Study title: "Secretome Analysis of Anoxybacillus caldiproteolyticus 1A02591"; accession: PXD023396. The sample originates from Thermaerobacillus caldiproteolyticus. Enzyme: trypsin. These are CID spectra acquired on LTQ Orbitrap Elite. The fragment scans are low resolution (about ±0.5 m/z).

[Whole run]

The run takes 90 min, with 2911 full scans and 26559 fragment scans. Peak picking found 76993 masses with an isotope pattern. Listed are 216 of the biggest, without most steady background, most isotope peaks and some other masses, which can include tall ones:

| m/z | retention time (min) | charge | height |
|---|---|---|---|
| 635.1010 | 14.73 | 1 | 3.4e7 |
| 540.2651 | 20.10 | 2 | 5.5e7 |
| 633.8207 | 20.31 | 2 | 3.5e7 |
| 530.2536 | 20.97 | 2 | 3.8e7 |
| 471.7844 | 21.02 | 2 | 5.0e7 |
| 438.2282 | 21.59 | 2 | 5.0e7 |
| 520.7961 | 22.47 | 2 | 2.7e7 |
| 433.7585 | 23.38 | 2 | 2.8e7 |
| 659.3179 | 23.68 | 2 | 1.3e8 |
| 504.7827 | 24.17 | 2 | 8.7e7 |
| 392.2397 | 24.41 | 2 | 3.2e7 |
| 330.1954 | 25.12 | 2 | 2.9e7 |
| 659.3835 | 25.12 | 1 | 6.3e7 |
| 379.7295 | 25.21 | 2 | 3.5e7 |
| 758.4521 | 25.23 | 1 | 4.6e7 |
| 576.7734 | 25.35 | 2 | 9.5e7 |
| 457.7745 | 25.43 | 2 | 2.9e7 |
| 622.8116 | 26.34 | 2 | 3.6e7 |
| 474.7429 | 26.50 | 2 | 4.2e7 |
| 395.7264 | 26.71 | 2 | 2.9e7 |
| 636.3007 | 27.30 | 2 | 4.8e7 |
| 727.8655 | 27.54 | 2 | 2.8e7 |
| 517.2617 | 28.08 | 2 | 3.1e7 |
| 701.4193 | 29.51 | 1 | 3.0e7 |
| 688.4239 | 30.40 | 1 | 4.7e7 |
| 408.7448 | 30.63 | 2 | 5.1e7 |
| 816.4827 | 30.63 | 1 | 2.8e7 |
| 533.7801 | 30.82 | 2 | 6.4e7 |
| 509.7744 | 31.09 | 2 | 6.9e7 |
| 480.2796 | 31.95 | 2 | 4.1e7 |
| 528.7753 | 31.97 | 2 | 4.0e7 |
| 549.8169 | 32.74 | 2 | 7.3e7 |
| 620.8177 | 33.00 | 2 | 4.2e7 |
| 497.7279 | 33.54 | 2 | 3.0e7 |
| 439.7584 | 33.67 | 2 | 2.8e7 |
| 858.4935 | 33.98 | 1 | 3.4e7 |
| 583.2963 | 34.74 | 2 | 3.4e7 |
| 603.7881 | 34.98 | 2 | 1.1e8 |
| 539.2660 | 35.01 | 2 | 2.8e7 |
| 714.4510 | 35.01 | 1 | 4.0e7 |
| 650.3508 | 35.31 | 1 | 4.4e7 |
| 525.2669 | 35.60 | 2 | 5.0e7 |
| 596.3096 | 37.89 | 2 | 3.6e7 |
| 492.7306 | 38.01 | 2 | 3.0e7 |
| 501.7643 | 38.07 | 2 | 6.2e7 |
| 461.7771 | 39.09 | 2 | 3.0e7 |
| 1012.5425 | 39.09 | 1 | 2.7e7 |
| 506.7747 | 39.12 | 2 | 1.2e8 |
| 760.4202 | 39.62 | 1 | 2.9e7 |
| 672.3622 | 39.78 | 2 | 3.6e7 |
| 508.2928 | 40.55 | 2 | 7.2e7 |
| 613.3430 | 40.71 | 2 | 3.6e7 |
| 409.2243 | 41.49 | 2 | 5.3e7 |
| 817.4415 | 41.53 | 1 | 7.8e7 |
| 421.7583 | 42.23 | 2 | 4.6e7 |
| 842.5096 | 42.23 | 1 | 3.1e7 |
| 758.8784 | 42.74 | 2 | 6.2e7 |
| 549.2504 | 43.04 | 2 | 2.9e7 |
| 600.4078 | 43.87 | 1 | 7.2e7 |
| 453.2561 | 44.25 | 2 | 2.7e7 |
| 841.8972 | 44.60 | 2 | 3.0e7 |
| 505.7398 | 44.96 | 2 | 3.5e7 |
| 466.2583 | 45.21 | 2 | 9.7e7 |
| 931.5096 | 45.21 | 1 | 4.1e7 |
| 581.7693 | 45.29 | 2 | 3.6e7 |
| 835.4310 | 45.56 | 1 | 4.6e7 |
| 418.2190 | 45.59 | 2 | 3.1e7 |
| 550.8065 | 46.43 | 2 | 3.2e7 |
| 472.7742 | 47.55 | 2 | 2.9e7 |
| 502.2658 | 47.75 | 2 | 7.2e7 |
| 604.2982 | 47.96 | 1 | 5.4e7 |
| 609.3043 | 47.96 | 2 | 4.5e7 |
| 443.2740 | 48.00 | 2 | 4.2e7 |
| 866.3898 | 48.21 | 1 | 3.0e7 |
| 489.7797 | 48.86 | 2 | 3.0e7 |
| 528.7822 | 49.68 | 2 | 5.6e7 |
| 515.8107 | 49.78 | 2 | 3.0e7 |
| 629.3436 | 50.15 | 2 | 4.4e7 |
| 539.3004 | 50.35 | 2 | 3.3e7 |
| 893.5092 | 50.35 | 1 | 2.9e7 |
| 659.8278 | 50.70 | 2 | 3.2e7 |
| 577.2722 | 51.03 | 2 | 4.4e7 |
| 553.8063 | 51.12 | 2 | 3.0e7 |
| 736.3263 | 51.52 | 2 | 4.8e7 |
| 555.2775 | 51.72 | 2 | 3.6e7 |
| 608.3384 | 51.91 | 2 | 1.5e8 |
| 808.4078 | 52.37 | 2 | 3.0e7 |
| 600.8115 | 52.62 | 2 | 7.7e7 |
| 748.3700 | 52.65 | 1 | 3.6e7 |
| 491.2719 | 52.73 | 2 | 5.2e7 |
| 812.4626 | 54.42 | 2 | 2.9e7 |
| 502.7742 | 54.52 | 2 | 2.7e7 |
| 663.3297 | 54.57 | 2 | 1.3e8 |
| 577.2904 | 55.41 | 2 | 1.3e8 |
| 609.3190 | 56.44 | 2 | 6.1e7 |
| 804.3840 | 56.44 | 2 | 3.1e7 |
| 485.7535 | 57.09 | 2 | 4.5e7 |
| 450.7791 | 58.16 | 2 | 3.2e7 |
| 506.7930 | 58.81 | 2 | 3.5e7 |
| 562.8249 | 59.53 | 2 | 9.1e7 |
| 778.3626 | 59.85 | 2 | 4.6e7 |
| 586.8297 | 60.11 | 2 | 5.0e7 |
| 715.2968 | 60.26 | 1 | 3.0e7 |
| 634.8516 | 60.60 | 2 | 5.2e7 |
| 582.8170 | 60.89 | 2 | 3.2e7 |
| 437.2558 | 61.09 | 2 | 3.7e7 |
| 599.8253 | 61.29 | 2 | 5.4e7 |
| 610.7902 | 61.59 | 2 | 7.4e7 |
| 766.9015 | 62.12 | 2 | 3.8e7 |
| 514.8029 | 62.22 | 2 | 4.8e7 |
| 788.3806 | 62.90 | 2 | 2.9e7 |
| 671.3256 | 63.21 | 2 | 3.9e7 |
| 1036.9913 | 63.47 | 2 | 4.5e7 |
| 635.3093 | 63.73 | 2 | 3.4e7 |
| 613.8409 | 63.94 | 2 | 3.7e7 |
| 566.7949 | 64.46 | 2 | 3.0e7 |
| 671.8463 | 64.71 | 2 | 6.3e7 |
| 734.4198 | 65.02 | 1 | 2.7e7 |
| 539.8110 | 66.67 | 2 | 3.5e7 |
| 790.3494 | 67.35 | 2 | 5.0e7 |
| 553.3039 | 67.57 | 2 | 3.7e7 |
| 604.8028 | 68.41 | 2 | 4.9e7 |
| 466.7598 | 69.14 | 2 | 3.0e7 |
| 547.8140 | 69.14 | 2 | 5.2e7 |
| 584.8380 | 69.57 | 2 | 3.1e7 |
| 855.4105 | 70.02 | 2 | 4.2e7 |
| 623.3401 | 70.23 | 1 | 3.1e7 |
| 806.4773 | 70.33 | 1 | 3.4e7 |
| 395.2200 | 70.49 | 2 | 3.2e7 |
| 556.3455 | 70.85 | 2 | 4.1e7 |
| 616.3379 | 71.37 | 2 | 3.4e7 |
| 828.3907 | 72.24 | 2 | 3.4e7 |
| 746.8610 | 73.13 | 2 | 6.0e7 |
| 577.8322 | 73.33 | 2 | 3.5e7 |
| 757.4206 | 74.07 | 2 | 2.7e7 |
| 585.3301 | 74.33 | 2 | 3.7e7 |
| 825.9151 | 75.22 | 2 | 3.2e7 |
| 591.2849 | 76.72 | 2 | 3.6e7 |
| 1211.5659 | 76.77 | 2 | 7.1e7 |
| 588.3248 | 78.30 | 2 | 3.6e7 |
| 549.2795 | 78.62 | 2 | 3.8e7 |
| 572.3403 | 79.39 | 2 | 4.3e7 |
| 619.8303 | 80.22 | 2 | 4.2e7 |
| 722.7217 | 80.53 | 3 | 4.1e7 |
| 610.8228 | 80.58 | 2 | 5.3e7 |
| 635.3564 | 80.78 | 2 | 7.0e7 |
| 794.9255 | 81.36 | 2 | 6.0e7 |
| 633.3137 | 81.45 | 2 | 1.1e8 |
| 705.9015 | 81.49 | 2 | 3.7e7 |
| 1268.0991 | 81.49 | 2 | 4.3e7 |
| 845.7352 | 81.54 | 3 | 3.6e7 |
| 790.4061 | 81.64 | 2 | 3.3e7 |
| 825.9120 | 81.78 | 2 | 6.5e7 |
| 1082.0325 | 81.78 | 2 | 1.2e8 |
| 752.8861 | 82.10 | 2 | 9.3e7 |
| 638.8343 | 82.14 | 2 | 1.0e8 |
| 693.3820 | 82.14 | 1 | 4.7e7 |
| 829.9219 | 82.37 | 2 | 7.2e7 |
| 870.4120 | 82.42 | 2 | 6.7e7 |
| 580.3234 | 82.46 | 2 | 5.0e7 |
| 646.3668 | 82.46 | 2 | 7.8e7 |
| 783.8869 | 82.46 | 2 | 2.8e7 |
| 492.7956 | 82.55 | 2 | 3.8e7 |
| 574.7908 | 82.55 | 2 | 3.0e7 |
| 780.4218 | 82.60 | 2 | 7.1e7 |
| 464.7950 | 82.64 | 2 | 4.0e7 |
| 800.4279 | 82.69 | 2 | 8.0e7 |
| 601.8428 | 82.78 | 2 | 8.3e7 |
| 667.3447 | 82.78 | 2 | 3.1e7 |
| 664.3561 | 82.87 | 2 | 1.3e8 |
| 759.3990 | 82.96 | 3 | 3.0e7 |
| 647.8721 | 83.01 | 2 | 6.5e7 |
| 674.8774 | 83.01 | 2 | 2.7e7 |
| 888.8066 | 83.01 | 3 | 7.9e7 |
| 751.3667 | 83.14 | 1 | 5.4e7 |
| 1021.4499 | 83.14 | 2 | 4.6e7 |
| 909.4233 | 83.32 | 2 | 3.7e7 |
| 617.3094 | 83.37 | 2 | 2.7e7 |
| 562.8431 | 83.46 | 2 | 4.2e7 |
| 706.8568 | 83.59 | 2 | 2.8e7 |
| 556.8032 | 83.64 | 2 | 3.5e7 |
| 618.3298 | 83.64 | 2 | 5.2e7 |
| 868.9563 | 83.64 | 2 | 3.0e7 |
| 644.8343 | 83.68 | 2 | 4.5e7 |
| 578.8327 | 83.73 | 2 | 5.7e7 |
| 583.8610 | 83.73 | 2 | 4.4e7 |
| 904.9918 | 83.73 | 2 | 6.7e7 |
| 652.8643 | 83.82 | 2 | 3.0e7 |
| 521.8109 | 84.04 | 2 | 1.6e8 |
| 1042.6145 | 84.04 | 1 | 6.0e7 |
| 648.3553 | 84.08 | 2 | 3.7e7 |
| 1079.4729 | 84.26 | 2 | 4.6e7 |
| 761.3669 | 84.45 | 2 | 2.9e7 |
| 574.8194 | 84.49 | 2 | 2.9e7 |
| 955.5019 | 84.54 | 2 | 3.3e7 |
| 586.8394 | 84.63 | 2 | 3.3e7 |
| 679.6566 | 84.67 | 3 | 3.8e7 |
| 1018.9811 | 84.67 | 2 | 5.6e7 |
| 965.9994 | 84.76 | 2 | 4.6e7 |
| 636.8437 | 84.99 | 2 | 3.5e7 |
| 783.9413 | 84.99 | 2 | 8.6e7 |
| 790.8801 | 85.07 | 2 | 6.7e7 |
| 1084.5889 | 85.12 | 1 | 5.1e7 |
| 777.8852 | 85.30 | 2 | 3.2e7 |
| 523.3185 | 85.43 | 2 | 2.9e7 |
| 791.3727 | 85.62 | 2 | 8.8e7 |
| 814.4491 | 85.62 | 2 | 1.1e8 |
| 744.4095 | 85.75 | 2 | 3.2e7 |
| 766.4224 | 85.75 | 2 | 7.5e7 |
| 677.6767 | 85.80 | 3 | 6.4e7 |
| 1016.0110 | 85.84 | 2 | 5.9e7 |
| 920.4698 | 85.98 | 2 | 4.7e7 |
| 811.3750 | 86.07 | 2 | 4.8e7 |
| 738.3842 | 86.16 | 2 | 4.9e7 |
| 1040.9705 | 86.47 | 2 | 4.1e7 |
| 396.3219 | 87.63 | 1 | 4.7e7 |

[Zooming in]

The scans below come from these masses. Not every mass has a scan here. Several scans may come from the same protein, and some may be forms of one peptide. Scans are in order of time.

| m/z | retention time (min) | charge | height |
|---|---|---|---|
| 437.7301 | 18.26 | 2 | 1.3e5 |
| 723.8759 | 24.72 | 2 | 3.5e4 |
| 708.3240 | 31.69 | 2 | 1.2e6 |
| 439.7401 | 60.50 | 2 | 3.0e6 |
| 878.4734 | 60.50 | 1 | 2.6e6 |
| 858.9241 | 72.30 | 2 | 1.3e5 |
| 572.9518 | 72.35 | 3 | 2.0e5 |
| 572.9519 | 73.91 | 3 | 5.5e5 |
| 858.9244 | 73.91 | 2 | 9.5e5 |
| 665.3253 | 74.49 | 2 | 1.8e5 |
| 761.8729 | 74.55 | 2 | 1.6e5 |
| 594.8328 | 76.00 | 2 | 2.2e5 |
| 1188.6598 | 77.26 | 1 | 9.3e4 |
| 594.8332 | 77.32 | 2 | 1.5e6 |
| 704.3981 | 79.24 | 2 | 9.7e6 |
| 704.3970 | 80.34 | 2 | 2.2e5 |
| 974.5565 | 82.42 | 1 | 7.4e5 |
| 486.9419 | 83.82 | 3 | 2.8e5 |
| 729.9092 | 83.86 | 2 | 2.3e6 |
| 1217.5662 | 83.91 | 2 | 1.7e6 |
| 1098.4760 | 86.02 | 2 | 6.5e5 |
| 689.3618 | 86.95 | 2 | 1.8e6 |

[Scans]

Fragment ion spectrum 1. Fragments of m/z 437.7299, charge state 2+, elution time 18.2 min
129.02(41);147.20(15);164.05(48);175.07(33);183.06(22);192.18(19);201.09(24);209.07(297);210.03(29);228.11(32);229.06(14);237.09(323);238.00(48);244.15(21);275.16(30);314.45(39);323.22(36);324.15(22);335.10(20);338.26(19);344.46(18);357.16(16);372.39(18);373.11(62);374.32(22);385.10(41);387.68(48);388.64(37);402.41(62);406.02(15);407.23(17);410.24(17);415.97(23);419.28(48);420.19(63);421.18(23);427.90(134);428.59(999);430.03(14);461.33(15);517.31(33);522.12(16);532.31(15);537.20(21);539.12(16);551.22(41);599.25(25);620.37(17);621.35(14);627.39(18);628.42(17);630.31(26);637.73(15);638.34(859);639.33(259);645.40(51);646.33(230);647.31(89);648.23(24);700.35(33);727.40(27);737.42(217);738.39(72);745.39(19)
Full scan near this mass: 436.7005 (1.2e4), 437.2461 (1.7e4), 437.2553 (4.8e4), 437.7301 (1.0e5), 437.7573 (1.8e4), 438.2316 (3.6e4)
Proposed peptide: HVSNVYR (near certain)
Peak assignments: {"parent-H2O 2+": 428.59, "y(5)": 638.34, "b(2)": 237.09, "a(2)": 209.07, "y(5) isotope": 639.33, "y(6)": 737.42, "y(6) isotope": 738.39, "y(3)-H2O": 419.28, "y(4)": 551.22, "y(1)": 175.07, "b(6)": 700.35, "b(3)": 324.15, "b(5)": 537.20}

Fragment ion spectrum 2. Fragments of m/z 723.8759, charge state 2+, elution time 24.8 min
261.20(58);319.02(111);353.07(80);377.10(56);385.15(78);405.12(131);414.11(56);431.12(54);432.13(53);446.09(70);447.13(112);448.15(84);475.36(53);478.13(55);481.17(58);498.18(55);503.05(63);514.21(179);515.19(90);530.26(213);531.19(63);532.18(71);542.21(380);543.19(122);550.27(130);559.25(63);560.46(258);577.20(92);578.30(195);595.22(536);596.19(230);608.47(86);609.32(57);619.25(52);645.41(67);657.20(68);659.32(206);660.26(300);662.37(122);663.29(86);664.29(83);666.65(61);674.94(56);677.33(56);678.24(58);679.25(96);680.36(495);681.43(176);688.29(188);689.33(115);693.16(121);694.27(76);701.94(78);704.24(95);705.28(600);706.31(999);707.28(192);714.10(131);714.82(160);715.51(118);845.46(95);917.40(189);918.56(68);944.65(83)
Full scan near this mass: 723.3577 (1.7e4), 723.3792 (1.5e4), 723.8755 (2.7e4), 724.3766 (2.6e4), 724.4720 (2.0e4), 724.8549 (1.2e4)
Proposed peptide: SKDGDVSIDPTGKK (likely)
Peak assignments: {"y(13) 2+": 680.36, "y(5)": 530.26, "b(9)": 917.40, "parent-H2O 2+": 714.82, "y(8)": 845.46, "y(9)": 944.65, "b(9) isotope": 918.56, "y(6)": 645.41, "y(5) isotope": 531.19, "b(5)": 503.05}

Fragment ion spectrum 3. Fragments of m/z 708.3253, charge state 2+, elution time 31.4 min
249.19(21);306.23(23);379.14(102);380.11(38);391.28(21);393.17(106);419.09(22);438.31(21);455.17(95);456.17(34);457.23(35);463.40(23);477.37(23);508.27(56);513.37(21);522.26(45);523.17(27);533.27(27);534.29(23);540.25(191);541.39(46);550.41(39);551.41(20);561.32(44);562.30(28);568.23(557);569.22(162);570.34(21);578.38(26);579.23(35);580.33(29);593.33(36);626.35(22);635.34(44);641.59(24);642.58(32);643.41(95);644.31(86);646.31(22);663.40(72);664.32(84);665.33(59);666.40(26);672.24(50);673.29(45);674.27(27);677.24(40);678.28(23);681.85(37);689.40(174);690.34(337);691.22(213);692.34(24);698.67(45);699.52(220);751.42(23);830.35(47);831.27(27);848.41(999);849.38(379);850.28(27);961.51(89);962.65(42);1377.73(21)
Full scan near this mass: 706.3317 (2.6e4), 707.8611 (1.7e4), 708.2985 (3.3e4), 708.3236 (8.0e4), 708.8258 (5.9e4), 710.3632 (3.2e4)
Proposed peptide: GMEHIPGTAC(cam)SQK (near certain)
Peak assignments: {"y(8)": 848.41, "b(5)": 568.23, "y(8) isotope": 849.38, "parent-H2O 2+": 699.52, "a(5)": 540.25, "b(5) isotope": 569.22, "b(4)": 455.17, "y(9)": 961.51, "b(6)": 665.33, "y(8)-H2O": 830.35, "y(4)": 522.26, "y(9) isotope": 962.65, "y(6)-NH3": 677.24, "y(5)": 593.33, "b(4) isotope": 456.17, "y(8)-H2O isotope": 831.27, "b(6) isotope": 666.40, "y(6)-NH3 isotope": 678.28, "y(7)": 751.42}

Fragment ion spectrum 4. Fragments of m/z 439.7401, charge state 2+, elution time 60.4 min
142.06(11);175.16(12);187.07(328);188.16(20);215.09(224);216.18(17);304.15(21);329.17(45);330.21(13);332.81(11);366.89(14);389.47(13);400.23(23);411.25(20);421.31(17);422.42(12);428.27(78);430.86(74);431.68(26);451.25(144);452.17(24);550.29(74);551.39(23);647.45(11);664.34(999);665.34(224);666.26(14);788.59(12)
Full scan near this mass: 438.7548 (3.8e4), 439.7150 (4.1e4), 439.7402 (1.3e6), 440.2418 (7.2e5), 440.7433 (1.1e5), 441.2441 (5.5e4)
Proposed peptide: TINVFER (near certain)
Peak assignments: {"y(5)": 664.34, "a(2)": 187.07, "b(2)": 215.09, "y(5) isotope": 665.34, "y(3)": 451.25, "b(4)": 428.27, "parent-H2O 2+": 430.86, "y(4)": 550.29, "b(3)": 329.17, "y(3) isotope": 452.17, "y(4) isotope": 551.39, "a(4)": 400.23, "y(2)": 304.15, "y(1)": 175.16}

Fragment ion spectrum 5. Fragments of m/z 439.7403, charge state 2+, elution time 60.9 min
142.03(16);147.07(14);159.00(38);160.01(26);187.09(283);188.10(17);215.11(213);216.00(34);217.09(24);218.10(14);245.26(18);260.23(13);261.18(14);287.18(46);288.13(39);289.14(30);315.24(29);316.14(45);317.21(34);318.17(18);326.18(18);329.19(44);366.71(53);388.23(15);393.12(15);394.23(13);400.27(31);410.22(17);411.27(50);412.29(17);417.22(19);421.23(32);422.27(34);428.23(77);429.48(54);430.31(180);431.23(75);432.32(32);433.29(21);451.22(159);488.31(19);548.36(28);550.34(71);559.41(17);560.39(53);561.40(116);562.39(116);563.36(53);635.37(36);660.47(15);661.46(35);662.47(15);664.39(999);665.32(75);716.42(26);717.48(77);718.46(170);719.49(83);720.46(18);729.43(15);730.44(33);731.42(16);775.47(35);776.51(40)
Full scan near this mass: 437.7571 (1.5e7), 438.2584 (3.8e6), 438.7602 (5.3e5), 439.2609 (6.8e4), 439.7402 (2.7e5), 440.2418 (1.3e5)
The same precursor as scan 4. Shared peaks include scan 4's b(2), b(3), b(4), y(3), y(4) and y(5).
Proposed peptide: TINVFER (likely)
Peak assignments: {"y(5)": 664.39, "a(2)": 187.09, "b(2)": 215.11, "y(3)": 451.22, "b(4)": 428.23, "y(5) isotope": 665.32, "y(4)": 550.34, "b(4)-NH3": 411.27, "y(2)-NH3": 287.18, "b(3)": 329.19, "a(4)": 400.27, "b(4)-NH3 isotope": 412.29}

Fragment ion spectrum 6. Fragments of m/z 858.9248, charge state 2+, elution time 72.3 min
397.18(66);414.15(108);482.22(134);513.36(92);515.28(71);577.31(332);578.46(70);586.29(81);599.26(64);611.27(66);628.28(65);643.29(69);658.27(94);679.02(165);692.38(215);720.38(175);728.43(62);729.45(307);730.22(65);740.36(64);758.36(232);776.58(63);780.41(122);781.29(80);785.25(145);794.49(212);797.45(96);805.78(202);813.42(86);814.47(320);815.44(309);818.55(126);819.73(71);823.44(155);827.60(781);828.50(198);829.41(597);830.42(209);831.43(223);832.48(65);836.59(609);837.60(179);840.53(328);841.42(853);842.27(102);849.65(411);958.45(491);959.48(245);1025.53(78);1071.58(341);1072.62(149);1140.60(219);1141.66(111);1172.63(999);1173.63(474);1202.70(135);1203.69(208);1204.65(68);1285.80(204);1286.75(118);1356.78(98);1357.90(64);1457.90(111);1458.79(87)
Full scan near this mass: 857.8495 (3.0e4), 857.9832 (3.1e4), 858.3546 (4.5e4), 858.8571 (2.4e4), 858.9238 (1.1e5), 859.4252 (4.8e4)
Proposed peptide: MQTAITLEHN(deam)GMTLR (near certain)
Peak assignments: {"y(10)": 1172.63, "y(7)": 829.41, "y(8)": 958.45, "y(10) isotope": 1173.63, "parent-H2O 2+": 849.65, "y(9)": 1071.58, "y(5)": 577.31, "y(13) 2+": 729.45, "y(8) isotope": 959.48, "b(10)": 1140.60, "y(6)": 692.38, "y(7) isotope": 830.42, "y(11)": 1285.80, "y(13)-H2O 2+": 720.38, "y(12) 2+": 679.02, "y(9) isotope": 1072.62, "y(11) isotope": 1286.75, "b(10) isotope": 1141.66, "y(13)": 1457.90, "b(4)-H2O": 414.15, "y(12)": 1356.78, "b(9) 2+": 513.36, "y(13) isotope": 1458.79, "b(9)": 1025.53, "y(5) isotope": 578.46, "y(11) 2+": 643.29, "b(6)-H2O": 628.28, "b(11) 2+": 599.26, "y(12) isotope": 1357.90}

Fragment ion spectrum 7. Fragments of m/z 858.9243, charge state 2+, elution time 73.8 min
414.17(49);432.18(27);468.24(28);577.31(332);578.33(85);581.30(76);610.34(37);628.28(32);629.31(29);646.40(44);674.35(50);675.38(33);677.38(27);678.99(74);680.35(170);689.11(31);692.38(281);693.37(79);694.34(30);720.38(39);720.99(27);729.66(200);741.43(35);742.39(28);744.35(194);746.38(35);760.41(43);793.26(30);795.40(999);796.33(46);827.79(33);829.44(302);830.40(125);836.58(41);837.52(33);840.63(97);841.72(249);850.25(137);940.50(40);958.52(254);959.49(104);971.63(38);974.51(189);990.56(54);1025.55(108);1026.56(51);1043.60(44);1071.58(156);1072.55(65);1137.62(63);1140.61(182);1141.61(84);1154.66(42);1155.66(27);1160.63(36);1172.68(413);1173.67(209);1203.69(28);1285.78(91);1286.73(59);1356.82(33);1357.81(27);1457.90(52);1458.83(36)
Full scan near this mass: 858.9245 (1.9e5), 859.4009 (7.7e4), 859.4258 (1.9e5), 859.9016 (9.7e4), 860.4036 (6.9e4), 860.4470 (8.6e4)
The same precursor as scan 6. Shared peaks include scan 6's y(8), y(9), y(10), y(11), y(12), y(12) 2+, y(13) and y(13) 2+.
Proposed peptide: MQTAITLEHN(deam)GMTLR (near certain)
Peak assignments: {"y(10)": 1172.68, "y(5)": 577.31, "y(7)": 829.44, "y(6)": 692.38, "y(8)": 958.52, "y(10) isotope": 1173.67, "y(13) 2+": 729.66, "b(10)": 1140.61, "y(9)": 1071.58, "parent-H2O 2+": 850.25, "y(7) isotope": 830.40, "b(9)": 1025.55, "y(8) isotope": 959.49, "y(11)": 1285.78, "y(5) isotope": 578.33, "b(10) isotope": 1141.61, "y(6) isotope": 693.37, "y(12) 2+": 678.99, "y(9) isotope": 1072.55, "y(11) isotope": 1286.73, "y(13)": 1457.90, "b(9) isotope": 1026.56, "y(6)-H2O": 674.35, "b(4)-H2O": 414.17, "b(6)": 646.40, "y(10)-H2O": 1154.66, "y(8)-H2O": 940.50, "y(13) isotope": 1458.83, "b(7)-H2O": 741.43, "y(12)": 1356.82, "b(6)-H2O": 628.28, "b(4)": 432.18, "y(12) isotope": 1357.81}

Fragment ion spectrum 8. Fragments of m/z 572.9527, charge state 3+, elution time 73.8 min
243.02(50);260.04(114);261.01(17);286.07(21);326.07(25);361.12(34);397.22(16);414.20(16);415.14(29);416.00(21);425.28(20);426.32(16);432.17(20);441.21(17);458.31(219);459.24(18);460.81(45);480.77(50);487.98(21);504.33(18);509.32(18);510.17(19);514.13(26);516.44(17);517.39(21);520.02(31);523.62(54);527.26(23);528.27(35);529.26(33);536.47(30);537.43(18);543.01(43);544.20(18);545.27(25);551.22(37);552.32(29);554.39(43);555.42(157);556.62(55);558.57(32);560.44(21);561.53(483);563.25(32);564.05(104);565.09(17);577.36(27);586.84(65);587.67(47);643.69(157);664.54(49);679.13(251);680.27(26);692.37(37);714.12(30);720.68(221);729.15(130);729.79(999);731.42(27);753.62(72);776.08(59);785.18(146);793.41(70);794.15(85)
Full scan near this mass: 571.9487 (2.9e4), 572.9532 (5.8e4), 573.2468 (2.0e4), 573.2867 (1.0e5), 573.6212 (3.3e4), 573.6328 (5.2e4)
The same neutral mass as scan 6, at another charge. Shared peaks include scan 6's y(5), y(6), y(11) 2+, y(12) 2+ and y(13) 2+.
Proposed peptide: MQTAITLEHN(deam)GMTLR (very likely)
Peak assignments: {"y(13) 2+": 729.79, "y(12) 2+": 679.13, "y(13)-H2O 2+ or y(13)-NH3 2+": 720.68, "y(11) 2+": 643.69, "b(2)": 260.04, "y(14) 2+": 793.41, "y(10) 2+": 586.84, "y(6)": 692.37, "b(3)": 361.12, "y(5)": 577.36, "b(5)": 545.27}

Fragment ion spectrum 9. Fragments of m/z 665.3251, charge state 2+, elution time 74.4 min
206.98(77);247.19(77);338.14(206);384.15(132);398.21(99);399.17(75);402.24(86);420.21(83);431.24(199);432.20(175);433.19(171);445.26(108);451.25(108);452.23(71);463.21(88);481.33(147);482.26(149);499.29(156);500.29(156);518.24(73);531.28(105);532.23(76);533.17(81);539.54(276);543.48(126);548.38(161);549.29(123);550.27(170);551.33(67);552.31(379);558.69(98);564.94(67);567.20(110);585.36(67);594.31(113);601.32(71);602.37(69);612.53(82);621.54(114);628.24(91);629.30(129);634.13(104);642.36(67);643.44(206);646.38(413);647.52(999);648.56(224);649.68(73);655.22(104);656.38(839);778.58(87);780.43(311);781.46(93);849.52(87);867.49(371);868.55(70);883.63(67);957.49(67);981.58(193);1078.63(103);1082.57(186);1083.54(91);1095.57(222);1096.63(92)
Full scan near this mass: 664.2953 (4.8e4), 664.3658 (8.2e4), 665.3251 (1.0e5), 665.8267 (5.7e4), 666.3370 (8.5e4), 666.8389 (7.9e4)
Proposed peptide: SFNNSLDTLYR (near certain)
Peak assignments: {"parent-H2O 2+": 656.38, "b(6)-NH3": 646.38, "y(4)": 552.31, "y(7)": 867.49, "y(6)": 780.43, "y(9)": 1095.57, "y(2)": 338.14, "y(8)": 981.58, "b(5)": 550.27, "y(9) 2+": 548.38, "b(4)-H2O": 445.26, "y(3)": 451.25, "y(6) isotope": 781.46, "y(9) isotope": 1096.63, "b(4)": 463.21, "b(5)-NH3": 533.17, "y(7) isotope": 868.55, "b(5) isotope": 551.33}

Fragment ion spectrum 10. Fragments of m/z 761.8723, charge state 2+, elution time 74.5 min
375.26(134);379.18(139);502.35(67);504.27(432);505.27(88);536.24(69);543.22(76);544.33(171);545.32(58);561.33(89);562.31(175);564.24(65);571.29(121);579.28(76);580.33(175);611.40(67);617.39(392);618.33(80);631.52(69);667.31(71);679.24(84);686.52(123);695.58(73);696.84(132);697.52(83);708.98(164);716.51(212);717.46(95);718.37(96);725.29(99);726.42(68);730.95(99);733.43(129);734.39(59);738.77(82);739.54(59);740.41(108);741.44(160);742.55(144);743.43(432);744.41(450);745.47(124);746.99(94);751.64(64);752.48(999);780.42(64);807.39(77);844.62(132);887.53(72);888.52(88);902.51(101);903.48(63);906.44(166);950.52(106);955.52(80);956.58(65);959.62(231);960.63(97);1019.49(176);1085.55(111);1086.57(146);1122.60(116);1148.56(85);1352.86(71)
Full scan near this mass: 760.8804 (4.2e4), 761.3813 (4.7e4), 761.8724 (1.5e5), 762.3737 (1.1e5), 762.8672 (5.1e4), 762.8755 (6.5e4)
Proposed peptide: VADDYDQVIETVR (near certain)
Peak assignments: {"parent-H2O 2+": 752.48, "y(4)": 504.27, "y(5)": 617.39, "y(8)": 959.62, "y(6)": 716.51, "b(9)": 1019.49, "b(8)": 906.44, "y(3)": 375.26, "y(7)": 844.62, "y(9)": 1122.60, "y(8) isotope": 960.63, "y(6) isotope": 717.46, "y(4) isotope": 505.27, "b(10)": 1148.56, "b(6)": 679.24, "y(5) isotope": 618.33, "b(7)": 807.39, "a(5)": 536.24, "b(5)": 564.24}

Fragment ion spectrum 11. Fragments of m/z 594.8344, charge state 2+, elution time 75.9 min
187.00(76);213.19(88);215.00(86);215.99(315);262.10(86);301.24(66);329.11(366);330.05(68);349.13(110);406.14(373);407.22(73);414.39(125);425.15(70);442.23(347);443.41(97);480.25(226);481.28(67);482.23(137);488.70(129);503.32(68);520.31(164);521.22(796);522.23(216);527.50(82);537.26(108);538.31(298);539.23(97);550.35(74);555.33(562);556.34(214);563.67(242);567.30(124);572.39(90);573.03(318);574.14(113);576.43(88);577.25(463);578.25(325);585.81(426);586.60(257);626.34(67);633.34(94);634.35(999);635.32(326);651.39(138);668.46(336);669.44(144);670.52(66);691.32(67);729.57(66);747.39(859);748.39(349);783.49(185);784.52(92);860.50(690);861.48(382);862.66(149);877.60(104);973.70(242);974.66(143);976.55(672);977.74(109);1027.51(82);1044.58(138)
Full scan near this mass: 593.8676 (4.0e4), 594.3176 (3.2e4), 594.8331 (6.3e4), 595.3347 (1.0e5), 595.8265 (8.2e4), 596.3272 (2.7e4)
Proposed peptide: TNILLIN(deam)GSSR (near certain)
Peak assignments: {"y(6)": 634.35, "y(7)": 747.39, "y(5)": 521.22, "y(8)": 860.50, "b(5)": 555.33, "parent-H2O 2+": 585.81, "y(8) isotope": 861.48, "y(4)": 406.14, "b(3)": 329.11, "y(7) isotope": 748.39, "b(4)": 442.23, "b(6)": 668.46, "y(6) isotope": 635.32, "b(2)": 215.99, "b(5)-NH3": 538.31, "y(9)": 973.70, "y(5) isotope": 522.23, "b(5) isotope": 556.34, "b(7)": 783.49, "b(6) isotope": 669.44, "y(9) isotope": 974.66, "b(6)-NH3": 651.39, "y(3)": 349.13, "b(5)-H2O": 537.26, "b(4) isotope": 443.41, "b(5)-NH3 isotope": 539.23, "b(7) isotope": 784.52, "y(2)": 262.10, "y(4) isotope": 407.22, "b(4)-NH3": 425.15, "y(5)-H2O": 503.32, "a(3)": 301.24}

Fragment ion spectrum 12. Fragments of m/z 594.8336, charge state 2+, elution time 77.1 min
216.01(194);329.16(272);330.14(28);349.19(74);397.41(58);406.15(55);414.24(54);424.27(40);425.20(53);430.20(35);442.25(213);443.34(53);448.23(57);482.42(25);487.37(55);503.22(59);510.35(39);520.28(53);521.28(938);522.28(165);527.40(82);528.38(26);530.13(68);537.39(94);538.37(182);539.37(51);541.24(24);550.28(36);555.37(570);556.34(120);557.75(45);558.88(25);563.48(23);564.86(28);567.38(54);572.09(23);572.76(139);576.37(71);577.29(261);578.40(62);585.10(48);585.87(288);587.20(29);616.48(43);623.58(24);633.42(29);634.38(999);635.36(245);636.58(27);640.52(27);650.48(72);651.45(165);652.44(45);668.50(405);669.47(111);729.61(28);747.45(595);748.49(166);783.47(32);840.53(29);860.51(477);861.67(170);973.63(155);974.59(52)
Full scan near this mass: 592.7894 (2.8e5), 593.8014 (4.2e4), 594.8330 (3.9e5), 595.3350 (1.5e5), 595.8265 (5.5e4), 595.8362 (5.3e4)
The same precursor as scan 11. Shared peaks include that scan's b(7), y(3), y(4), y(5), y(6), y(7), y(8) and y(9).
Proposed peptide: TNILLIN(deam)GSSR (near certain)
Peak assignments: {"y(6)": 634.38, "y(5)": 521.28, "y(7)": 747.45, "b(5)": 555.37, "y(8)": 860.51, "b(6)": 668.50, "parent-H2O 2+": 585.87, "b(3)": 329.16, "y(6) isotope": 635.36, "b(4)": 442.25, "b(2)": 216.01, "b(5)-NH3": 538.37, "y(8) isotope": 861.67, "y(7) isotope": 748.49, "y(5) isotope": 522.28, "b(6)-NH3": 651.45, "y(9)": 973.63, "b(5) isotope": 556.34, "b(6) isotope": 669.47, "b(5)-H2O": 537.39, "a(5)": 527.40, "y(3)": 349.19, "b(6)-H2O": 650.48, "y(5)-H2O": 503.22, "y(4)": 406.15, "y(9) 2+": 487.37, "a(4)": 414.24, "b(4)-NH3": 425.20, "b(4) isotope": 443.34, "y(9) isotope": 974.59, "b(5)-NH3 isotope": 539.37, "b(6)-NH3 isotope": 652.44, "b(4)-H2O": 424.27, "b(7)": 783.47, "b(8)": 840.53, "a(6)": 640.52}

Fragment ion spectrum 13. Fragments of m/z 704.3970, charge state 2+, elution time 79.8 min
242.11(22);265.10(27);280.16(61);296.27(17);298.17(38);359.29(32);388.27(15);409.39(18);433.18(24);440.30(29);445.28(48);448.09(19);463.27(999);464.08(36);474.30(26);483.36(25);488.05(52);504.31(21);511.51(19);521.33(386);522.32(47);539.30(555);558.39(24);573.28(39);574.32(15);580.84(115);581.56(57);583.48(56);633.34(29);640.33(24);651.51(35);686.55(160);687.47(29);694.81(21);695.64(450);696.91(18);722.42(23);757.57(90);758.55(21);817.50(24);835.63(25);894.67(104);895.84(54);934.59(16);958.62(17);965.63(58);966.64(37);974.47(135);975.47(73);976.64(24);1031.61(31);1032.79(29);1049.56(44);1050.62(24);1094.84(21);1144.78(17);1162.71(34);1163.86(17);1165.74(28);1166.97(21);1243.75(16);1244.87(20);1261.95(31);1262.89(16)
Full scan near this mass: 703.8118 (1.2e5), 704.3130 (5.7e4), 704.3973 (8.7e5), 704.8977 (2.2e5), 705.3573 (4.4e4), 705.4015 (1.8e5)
Proposed peptide: EIAEAHAIVDLVK (near certain)
Peak assignments: {"parent-H2O 2+": 695.64, "y(6)": 686.55, "y(8)": 894.67, "y(7)": 757.57, "y(9)": 965.63, "y(11) 2+": 583.48, "y(8) isotope": 895.84, "b(10)": 1049.56, "y(9) isotope": 966.64, "b(6)": 651.51, "b(11)": 1162.71, "y(3)": 359.29, "b(10)-H2O": 1031.61, "b(6)-H2O": 633.34, "y(6) isotope": 687.47, "y(11)": 1165.74, "y(4)": 474.30, "y(9) 2+": 483.36, "b(8)": 835.63, "b(8)-H2O": 817.50, "b(10) isotope": 1050.62, "b(7)": 722.42, "y(10)": 1094.84, "y(7) isotope": 758.55, "b(3)-H2O": 296.27, "b(11) isotope": 1163.86, "b(9)": 934.59, "b(12)-H2O": 1243.75}

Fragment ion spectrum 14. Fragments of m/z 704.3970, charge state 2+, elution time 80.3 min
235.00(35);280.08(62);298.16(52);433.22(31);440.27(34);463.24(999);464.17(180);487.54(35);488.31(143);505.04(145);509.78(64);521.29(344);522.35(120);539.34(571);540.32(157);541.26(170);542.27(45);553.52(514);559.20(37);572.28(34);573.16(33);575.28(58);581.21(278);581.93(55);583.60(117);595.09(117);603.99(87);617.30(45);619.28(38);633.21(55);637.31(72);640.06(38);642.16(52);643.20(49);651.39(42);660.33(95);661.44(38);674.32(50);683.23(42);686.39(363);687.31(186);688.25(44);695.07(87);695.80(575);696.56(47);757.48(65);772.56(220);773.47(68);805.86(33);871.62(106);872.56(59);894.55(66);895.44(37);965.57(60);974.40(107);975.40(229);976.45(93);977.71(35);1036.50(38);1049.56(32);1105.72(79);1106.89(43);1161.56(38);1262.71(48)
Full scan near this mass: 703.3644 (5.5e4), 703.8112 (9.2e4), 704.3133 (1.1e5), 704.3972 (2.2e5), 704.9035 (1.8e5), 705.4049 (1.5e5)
The same precursor as scan 13. Shared peaks include scan 13's b(6), b(10), y(6), y(7), y(8), y(9) and y(11) 2+.
Proposed peptide: EIAEAHAIVDLVK (near certain)
Peak assignments: {"parent-H2O 2+": 695.80, "y(6)": 686.39, "y(6) isotope": 687.31, "y(11) 2+": 583.60, "y(8)": 894.55, "y(7)": 757.48, "y(9)": 965.57, "b(6)-H2O": 633.21, "b(6)": 651.39, "y(12) 2+": 640.06, "y(8) isotope": 895.44, "b(10)": 1049.56}

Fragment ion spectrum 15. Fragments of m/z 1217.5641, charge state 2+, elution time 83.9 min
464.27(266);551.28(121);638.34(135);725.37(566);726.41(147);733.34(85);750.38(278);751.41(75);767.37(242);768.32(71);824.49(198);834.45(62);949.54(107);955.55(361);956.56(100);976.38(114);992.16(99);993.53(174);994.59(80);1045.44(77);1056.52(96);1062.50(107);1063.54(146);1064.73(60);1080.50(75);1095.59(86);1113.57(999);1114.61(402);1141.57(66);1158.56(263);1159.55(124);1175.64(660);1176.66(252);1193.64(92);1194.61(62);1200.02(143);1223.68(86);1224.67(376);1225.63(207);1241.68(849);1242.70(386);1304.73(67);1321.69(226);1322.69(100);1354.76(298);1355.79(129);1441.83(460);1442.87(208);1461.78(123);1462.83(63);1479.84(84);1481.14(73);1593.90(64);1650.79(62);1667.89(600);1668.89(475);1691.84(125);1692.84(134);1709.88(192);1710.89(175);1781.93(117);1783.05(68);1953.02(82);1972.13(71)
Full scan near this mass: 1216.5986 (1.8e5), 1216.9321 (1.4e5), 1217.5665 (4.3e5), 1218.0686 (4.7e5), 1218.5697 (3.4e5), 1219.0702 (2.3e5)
Proposed peptide: not identified

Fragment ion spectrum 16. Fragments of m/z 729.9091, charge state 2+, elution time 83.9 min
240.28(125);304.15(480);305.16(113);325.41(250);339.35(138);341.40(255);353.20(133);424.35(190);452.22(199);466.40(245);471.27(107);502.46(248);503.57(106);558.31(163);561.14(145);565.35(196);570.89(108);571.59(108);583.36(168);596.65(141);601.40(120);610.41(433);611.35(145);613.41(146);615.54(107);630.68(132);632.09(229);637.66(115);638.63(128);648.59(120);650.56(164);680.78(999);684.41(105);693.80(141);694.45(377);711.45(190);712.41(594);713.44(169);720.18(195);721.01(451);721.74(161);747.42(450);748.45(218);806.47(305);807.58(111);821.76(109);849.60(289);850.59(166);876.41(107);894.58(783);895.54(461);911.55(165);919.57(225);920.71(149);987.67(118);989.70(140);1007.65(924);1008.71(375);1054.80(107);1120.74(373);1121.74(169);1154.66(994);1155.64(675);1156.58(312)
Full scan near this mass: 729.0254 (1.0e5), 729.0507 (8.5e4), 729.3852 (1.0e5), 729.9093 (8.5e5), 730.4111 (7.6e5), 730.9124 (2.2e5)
Proposed peptide: VPAAILFHGFTGTK (near certain)
Peak assignments: {"y(13) 2+": 680.78, "b(11)": 1154.66, "y(9)": 1007.65, "y(8)": 894.58, "b(11) isotope": 1155.64, "b(7)": 712.41, "y(8) isotope": 895.54, "parent-H2O 2+": 721.01, "y(7)": 747.42, "y(6)": 610.41, "y(9) isotope": 1008.71, "y(10)": 1120.74, "b(8)": 849.60, "y(12) 2+": 632.09, "y(7) isotope": 748.45, "b(5)": 452.22, "b(6)": 565.35, "a(5)": 424.35, "y(10) isotope": 1121.74, "b(7) isotope": 713.44, "b(8) isotope": 850.59, "y(6) isotope": 611.35, "y(10) 2+": 561.14, "y(11) 2+": 596.65, "b(4)": 339.35, "a(3)": 240.28}

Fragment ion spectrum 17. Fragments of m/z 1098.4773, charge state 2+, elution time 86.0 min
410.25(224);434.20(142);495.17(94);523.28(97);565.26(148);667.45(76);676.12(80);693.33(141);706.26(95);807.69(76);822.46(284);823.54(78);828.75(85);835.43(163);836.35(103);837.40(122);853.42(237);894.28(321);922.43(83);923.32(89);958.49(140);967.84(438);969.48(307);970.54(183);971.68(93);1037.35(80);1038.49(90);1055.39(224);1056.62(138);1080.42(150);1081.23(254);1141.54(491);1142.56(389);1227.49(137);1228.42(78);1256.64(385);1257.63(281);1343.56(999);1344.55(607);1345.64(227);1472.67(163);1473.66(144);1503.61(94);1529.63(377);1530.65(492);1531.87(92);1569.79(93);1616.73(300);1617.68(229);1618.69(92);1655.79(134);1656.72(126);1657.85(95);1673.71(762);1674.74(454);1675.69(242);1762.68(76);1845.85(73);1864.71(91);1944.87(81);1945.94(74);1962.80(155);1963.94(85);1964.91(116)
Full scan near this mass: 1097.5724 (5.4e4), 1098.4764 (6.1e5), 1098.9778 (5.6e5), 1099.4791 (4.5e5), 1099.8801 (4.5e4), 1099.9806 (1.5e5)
Proposed peptide: FDFLGSGESDGDFEQMTVSK (near certain)
Peak assignments: {"y(12)": 1343.56, "y(16)": 1673.71, "y(12) isotope": 1344.55, "y(10)": 1141.54, "y(16) isotope": 1674.74, "y(18) 2+": 967.84, "y(10) isotope": 1142.56, "y(11)": 1256.64, "y(14)": 1529.63, "y(17) 2+": 894.28, "y(8)": 969.48, "y(15)": 1616.73, "y(7)": 822.46, "y(11) isotope": 1257.63, "b(8)": 853.42, "y(15) isotope": 1617.68, "b(10)": 1055.39, "b(3)": 410.25, "y(8) isotope": 970.54, "b(8)-H2O": 835.43, "y(13)": 1472.67, "b(18)": 1962.80, "y(5)": 565.26, "y(13) isotope": 1473.66, "y(4)": 434.20, "y(6)": 693.33, "y(18)-H2O 2+": 958.49, "b(12)": 1227.49, "y(16)-H2O": 1655.79, "y(16) 2+": 837.40, "b(8)-H2O isotope": 836.35, "b(4)": 523.28, "b(7)-H2O": 706.26, "b(14)": 1503.61, "b(18) isotope": 1963.94, "b(9)-H2O": 922.43, "b(18)-H2O": 1944.87, "b(10)-H2O": 1037.35, "y(7) isotope": 823.54, "b(12) isotope": 1228.42, "b(16)": 1762.68, "b(6)": 667.45, "b(17)-H2O": 1845.85}

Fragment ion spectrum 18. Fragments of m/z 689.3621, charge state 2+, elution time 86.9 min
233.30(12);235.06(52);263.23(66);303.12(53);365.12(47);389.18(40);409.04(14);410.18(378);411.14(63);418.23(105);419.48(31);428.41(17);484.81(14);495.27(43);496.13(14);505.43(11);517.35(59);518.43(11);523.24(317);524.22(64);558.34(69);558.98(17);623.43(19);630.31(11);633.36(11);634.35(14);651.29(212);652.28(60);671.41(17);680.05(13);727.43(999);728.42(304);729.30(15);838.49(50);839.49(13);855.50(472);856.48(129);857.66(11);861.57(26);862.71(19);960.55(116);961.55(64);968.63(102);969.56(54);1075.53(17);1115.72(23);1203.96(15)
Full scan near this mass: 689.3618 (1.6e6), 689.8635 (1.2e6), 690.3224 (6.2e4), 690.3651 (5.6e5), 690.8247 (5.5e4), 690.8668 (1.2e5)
Proposed peptide: DFFIQPIVDQR (near certain)
Peak assignments: {"y(6)": 727.43, "y(7)": 855.50, "b(3)": 410.18, "b(4)": 523.24, "y(6) isotope": 728.42, "b(5)": 651.29, "y(7) isotope": 856.48, "b(8)": 960.55, "y(3)": 418.23, "y(8)": 968.63, "y(9) 2+": 558.34, "b(2)": 263.23, "b(4) isotope": 524.22, "b(8) isotope": 961.55, "b(3) isotope": 411.14, "b(5) isotope": 652.28, "y(4)": 517.35, "y(8) isotope": 969.56, "y(2)": 303.12, "a(2)": 235.06, "y(7)-NH3": 838.49, "a(4)": 495.27, "y(7)-H2O 2+": 419.48, "b(7)": 861.57, "y(9)": 1115.72, "b(9)": 1075.53, "y(7)-NH3 isotope": 839.49, "y(4) isotope": 518.43, "b(5)-H2O": 633.36}

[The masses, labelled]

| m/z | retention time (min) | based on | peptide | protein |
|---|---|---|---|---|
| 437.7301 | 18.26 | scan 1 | HVSNVYR | Serine aminopeptidase S33 domain-containing protein (A0A7V9Z7C0) |
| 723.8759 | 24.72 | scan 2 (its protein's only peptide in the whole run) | SKDGDVSIDPTGKK (uncertain) | YlxR domain-containing protein (A0A7V9Z4L6), if the peptide is right (rests on one peptide) |
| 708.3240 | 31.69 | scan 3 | GMEHIPGTAC(cam)SQK | Serine aminopeptidase S33 domain-containing protein (A0A7V9Z7C0) |
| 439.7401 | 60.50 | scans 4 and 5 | TINVFER | Serine aminopeptidase S33 domain-containing protein (A0A7V9Z7C0) |
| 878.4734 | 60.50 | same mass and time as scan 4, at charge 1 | TINVFER | Serine aminopeptidase S33 domain-containing protein (A0A7V9Z7C0) |
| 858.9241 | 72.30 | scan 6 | MQTAITLEHN(deam)GMTLR | Serine aminopeptidase S33 domain-containing protein (A0A7V9Z7C0) |
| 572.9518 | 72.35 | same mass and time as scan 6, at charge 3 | MQTAITLEHN(deam)GMTLR | Serine aminopeptidase S33 domain-containing protein (A0A7V9Z7C0) |
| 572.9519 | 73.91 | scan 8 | MQTAITLEHN(deam)GMTLR | Serine aminopeptidase S33 domain-containing protein (A0A7V9Z7C0) |
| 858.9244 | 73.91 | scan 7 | MQTAITLEHN(deam)GMTLR | Serine aminopeptidase S33 domain-containing protein (A0A7V9Z7C0) |
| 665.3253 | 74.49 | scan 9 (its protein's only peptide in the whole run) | SFNNSLDTLYR | Nitrogen fixation NifU-like protein (A0A7V9Z824) (rests on one peptide) |
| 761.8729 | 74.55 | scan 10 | VADDYDQVIETVR | Multimeric flavodoxin WrbA (A0A7V9Z7H3) |
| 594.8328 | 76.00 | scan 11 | TNILLIN(deam)GSSR | Multimeric flavodoxin WrbA (A0A7V9Z7H3) |
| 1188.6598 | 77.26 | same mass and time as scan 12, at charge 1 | TNILLIN(deam)GSSR | Multimeric flavodoxin WrbA (A0A7V9Z7H3) |
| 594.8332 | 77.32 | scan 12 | TNILLIN(deam)GSSR | Multimeric flavodoxin WrbA (A0A7V9Z7H3) |
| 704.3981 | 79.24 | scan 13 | EIAEAHAIVDLVK | Serine aminopeptidase S33 domain-containing protein (A0A7V9Z7C0) |
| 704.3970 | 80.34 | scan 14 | EIAEAHAIVDLVK | Serine aminopeptidase S33 domain-containing protein (A0A7V9Z7C0) |
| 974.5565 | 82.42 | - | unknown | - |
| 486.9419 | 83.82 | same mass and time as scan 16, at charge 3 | VPAAILFHGFTGTK | Serine aminopeptidase S33 domain-containing protein (A0A7V9Z7C0) |
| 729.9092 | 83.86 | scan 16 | VPAAILFHGFTGTK | Serine aminopeptidase S33 domain-containing protein (A0A7V9Z7C0) |
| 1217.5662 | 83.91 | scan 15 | unknown | - |
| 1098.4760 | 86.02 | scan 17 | FDFLGSGESDGDFEQMTVSK | Serine aminopeptidase S33 domain-containing protein (A0A7V9Z7C0) |
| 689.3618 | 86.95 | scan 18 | DFFIQPIVDQR | Multimeric flavodoxin WrbA (A0A7V9Z7H3) |

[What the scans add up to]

- Scans 1, 3, 4, 6, 7, 8, 13, 14, 16 and 17: 7 peptides of Serine aminopeptidase S33 domain-containing protein (HNR31_002161, A0A7V9Z7C0, Thermaerobacillus caldiproteolyticus). These scans cover residues 1-42, 66-98, 180-186 and 208-214 of its 252 residues. Scan 5 may belong here too.
- Scans 10, 11, 12 and 18: 3 peptides of Multimeric flavodoxin WrbA (HNR31_002158, A0A7V9Z7H3, Thermaerobacillus caldiproteolyticus). These scans cover residues 2-12, 37-47 and 56-68 of its 181 residues.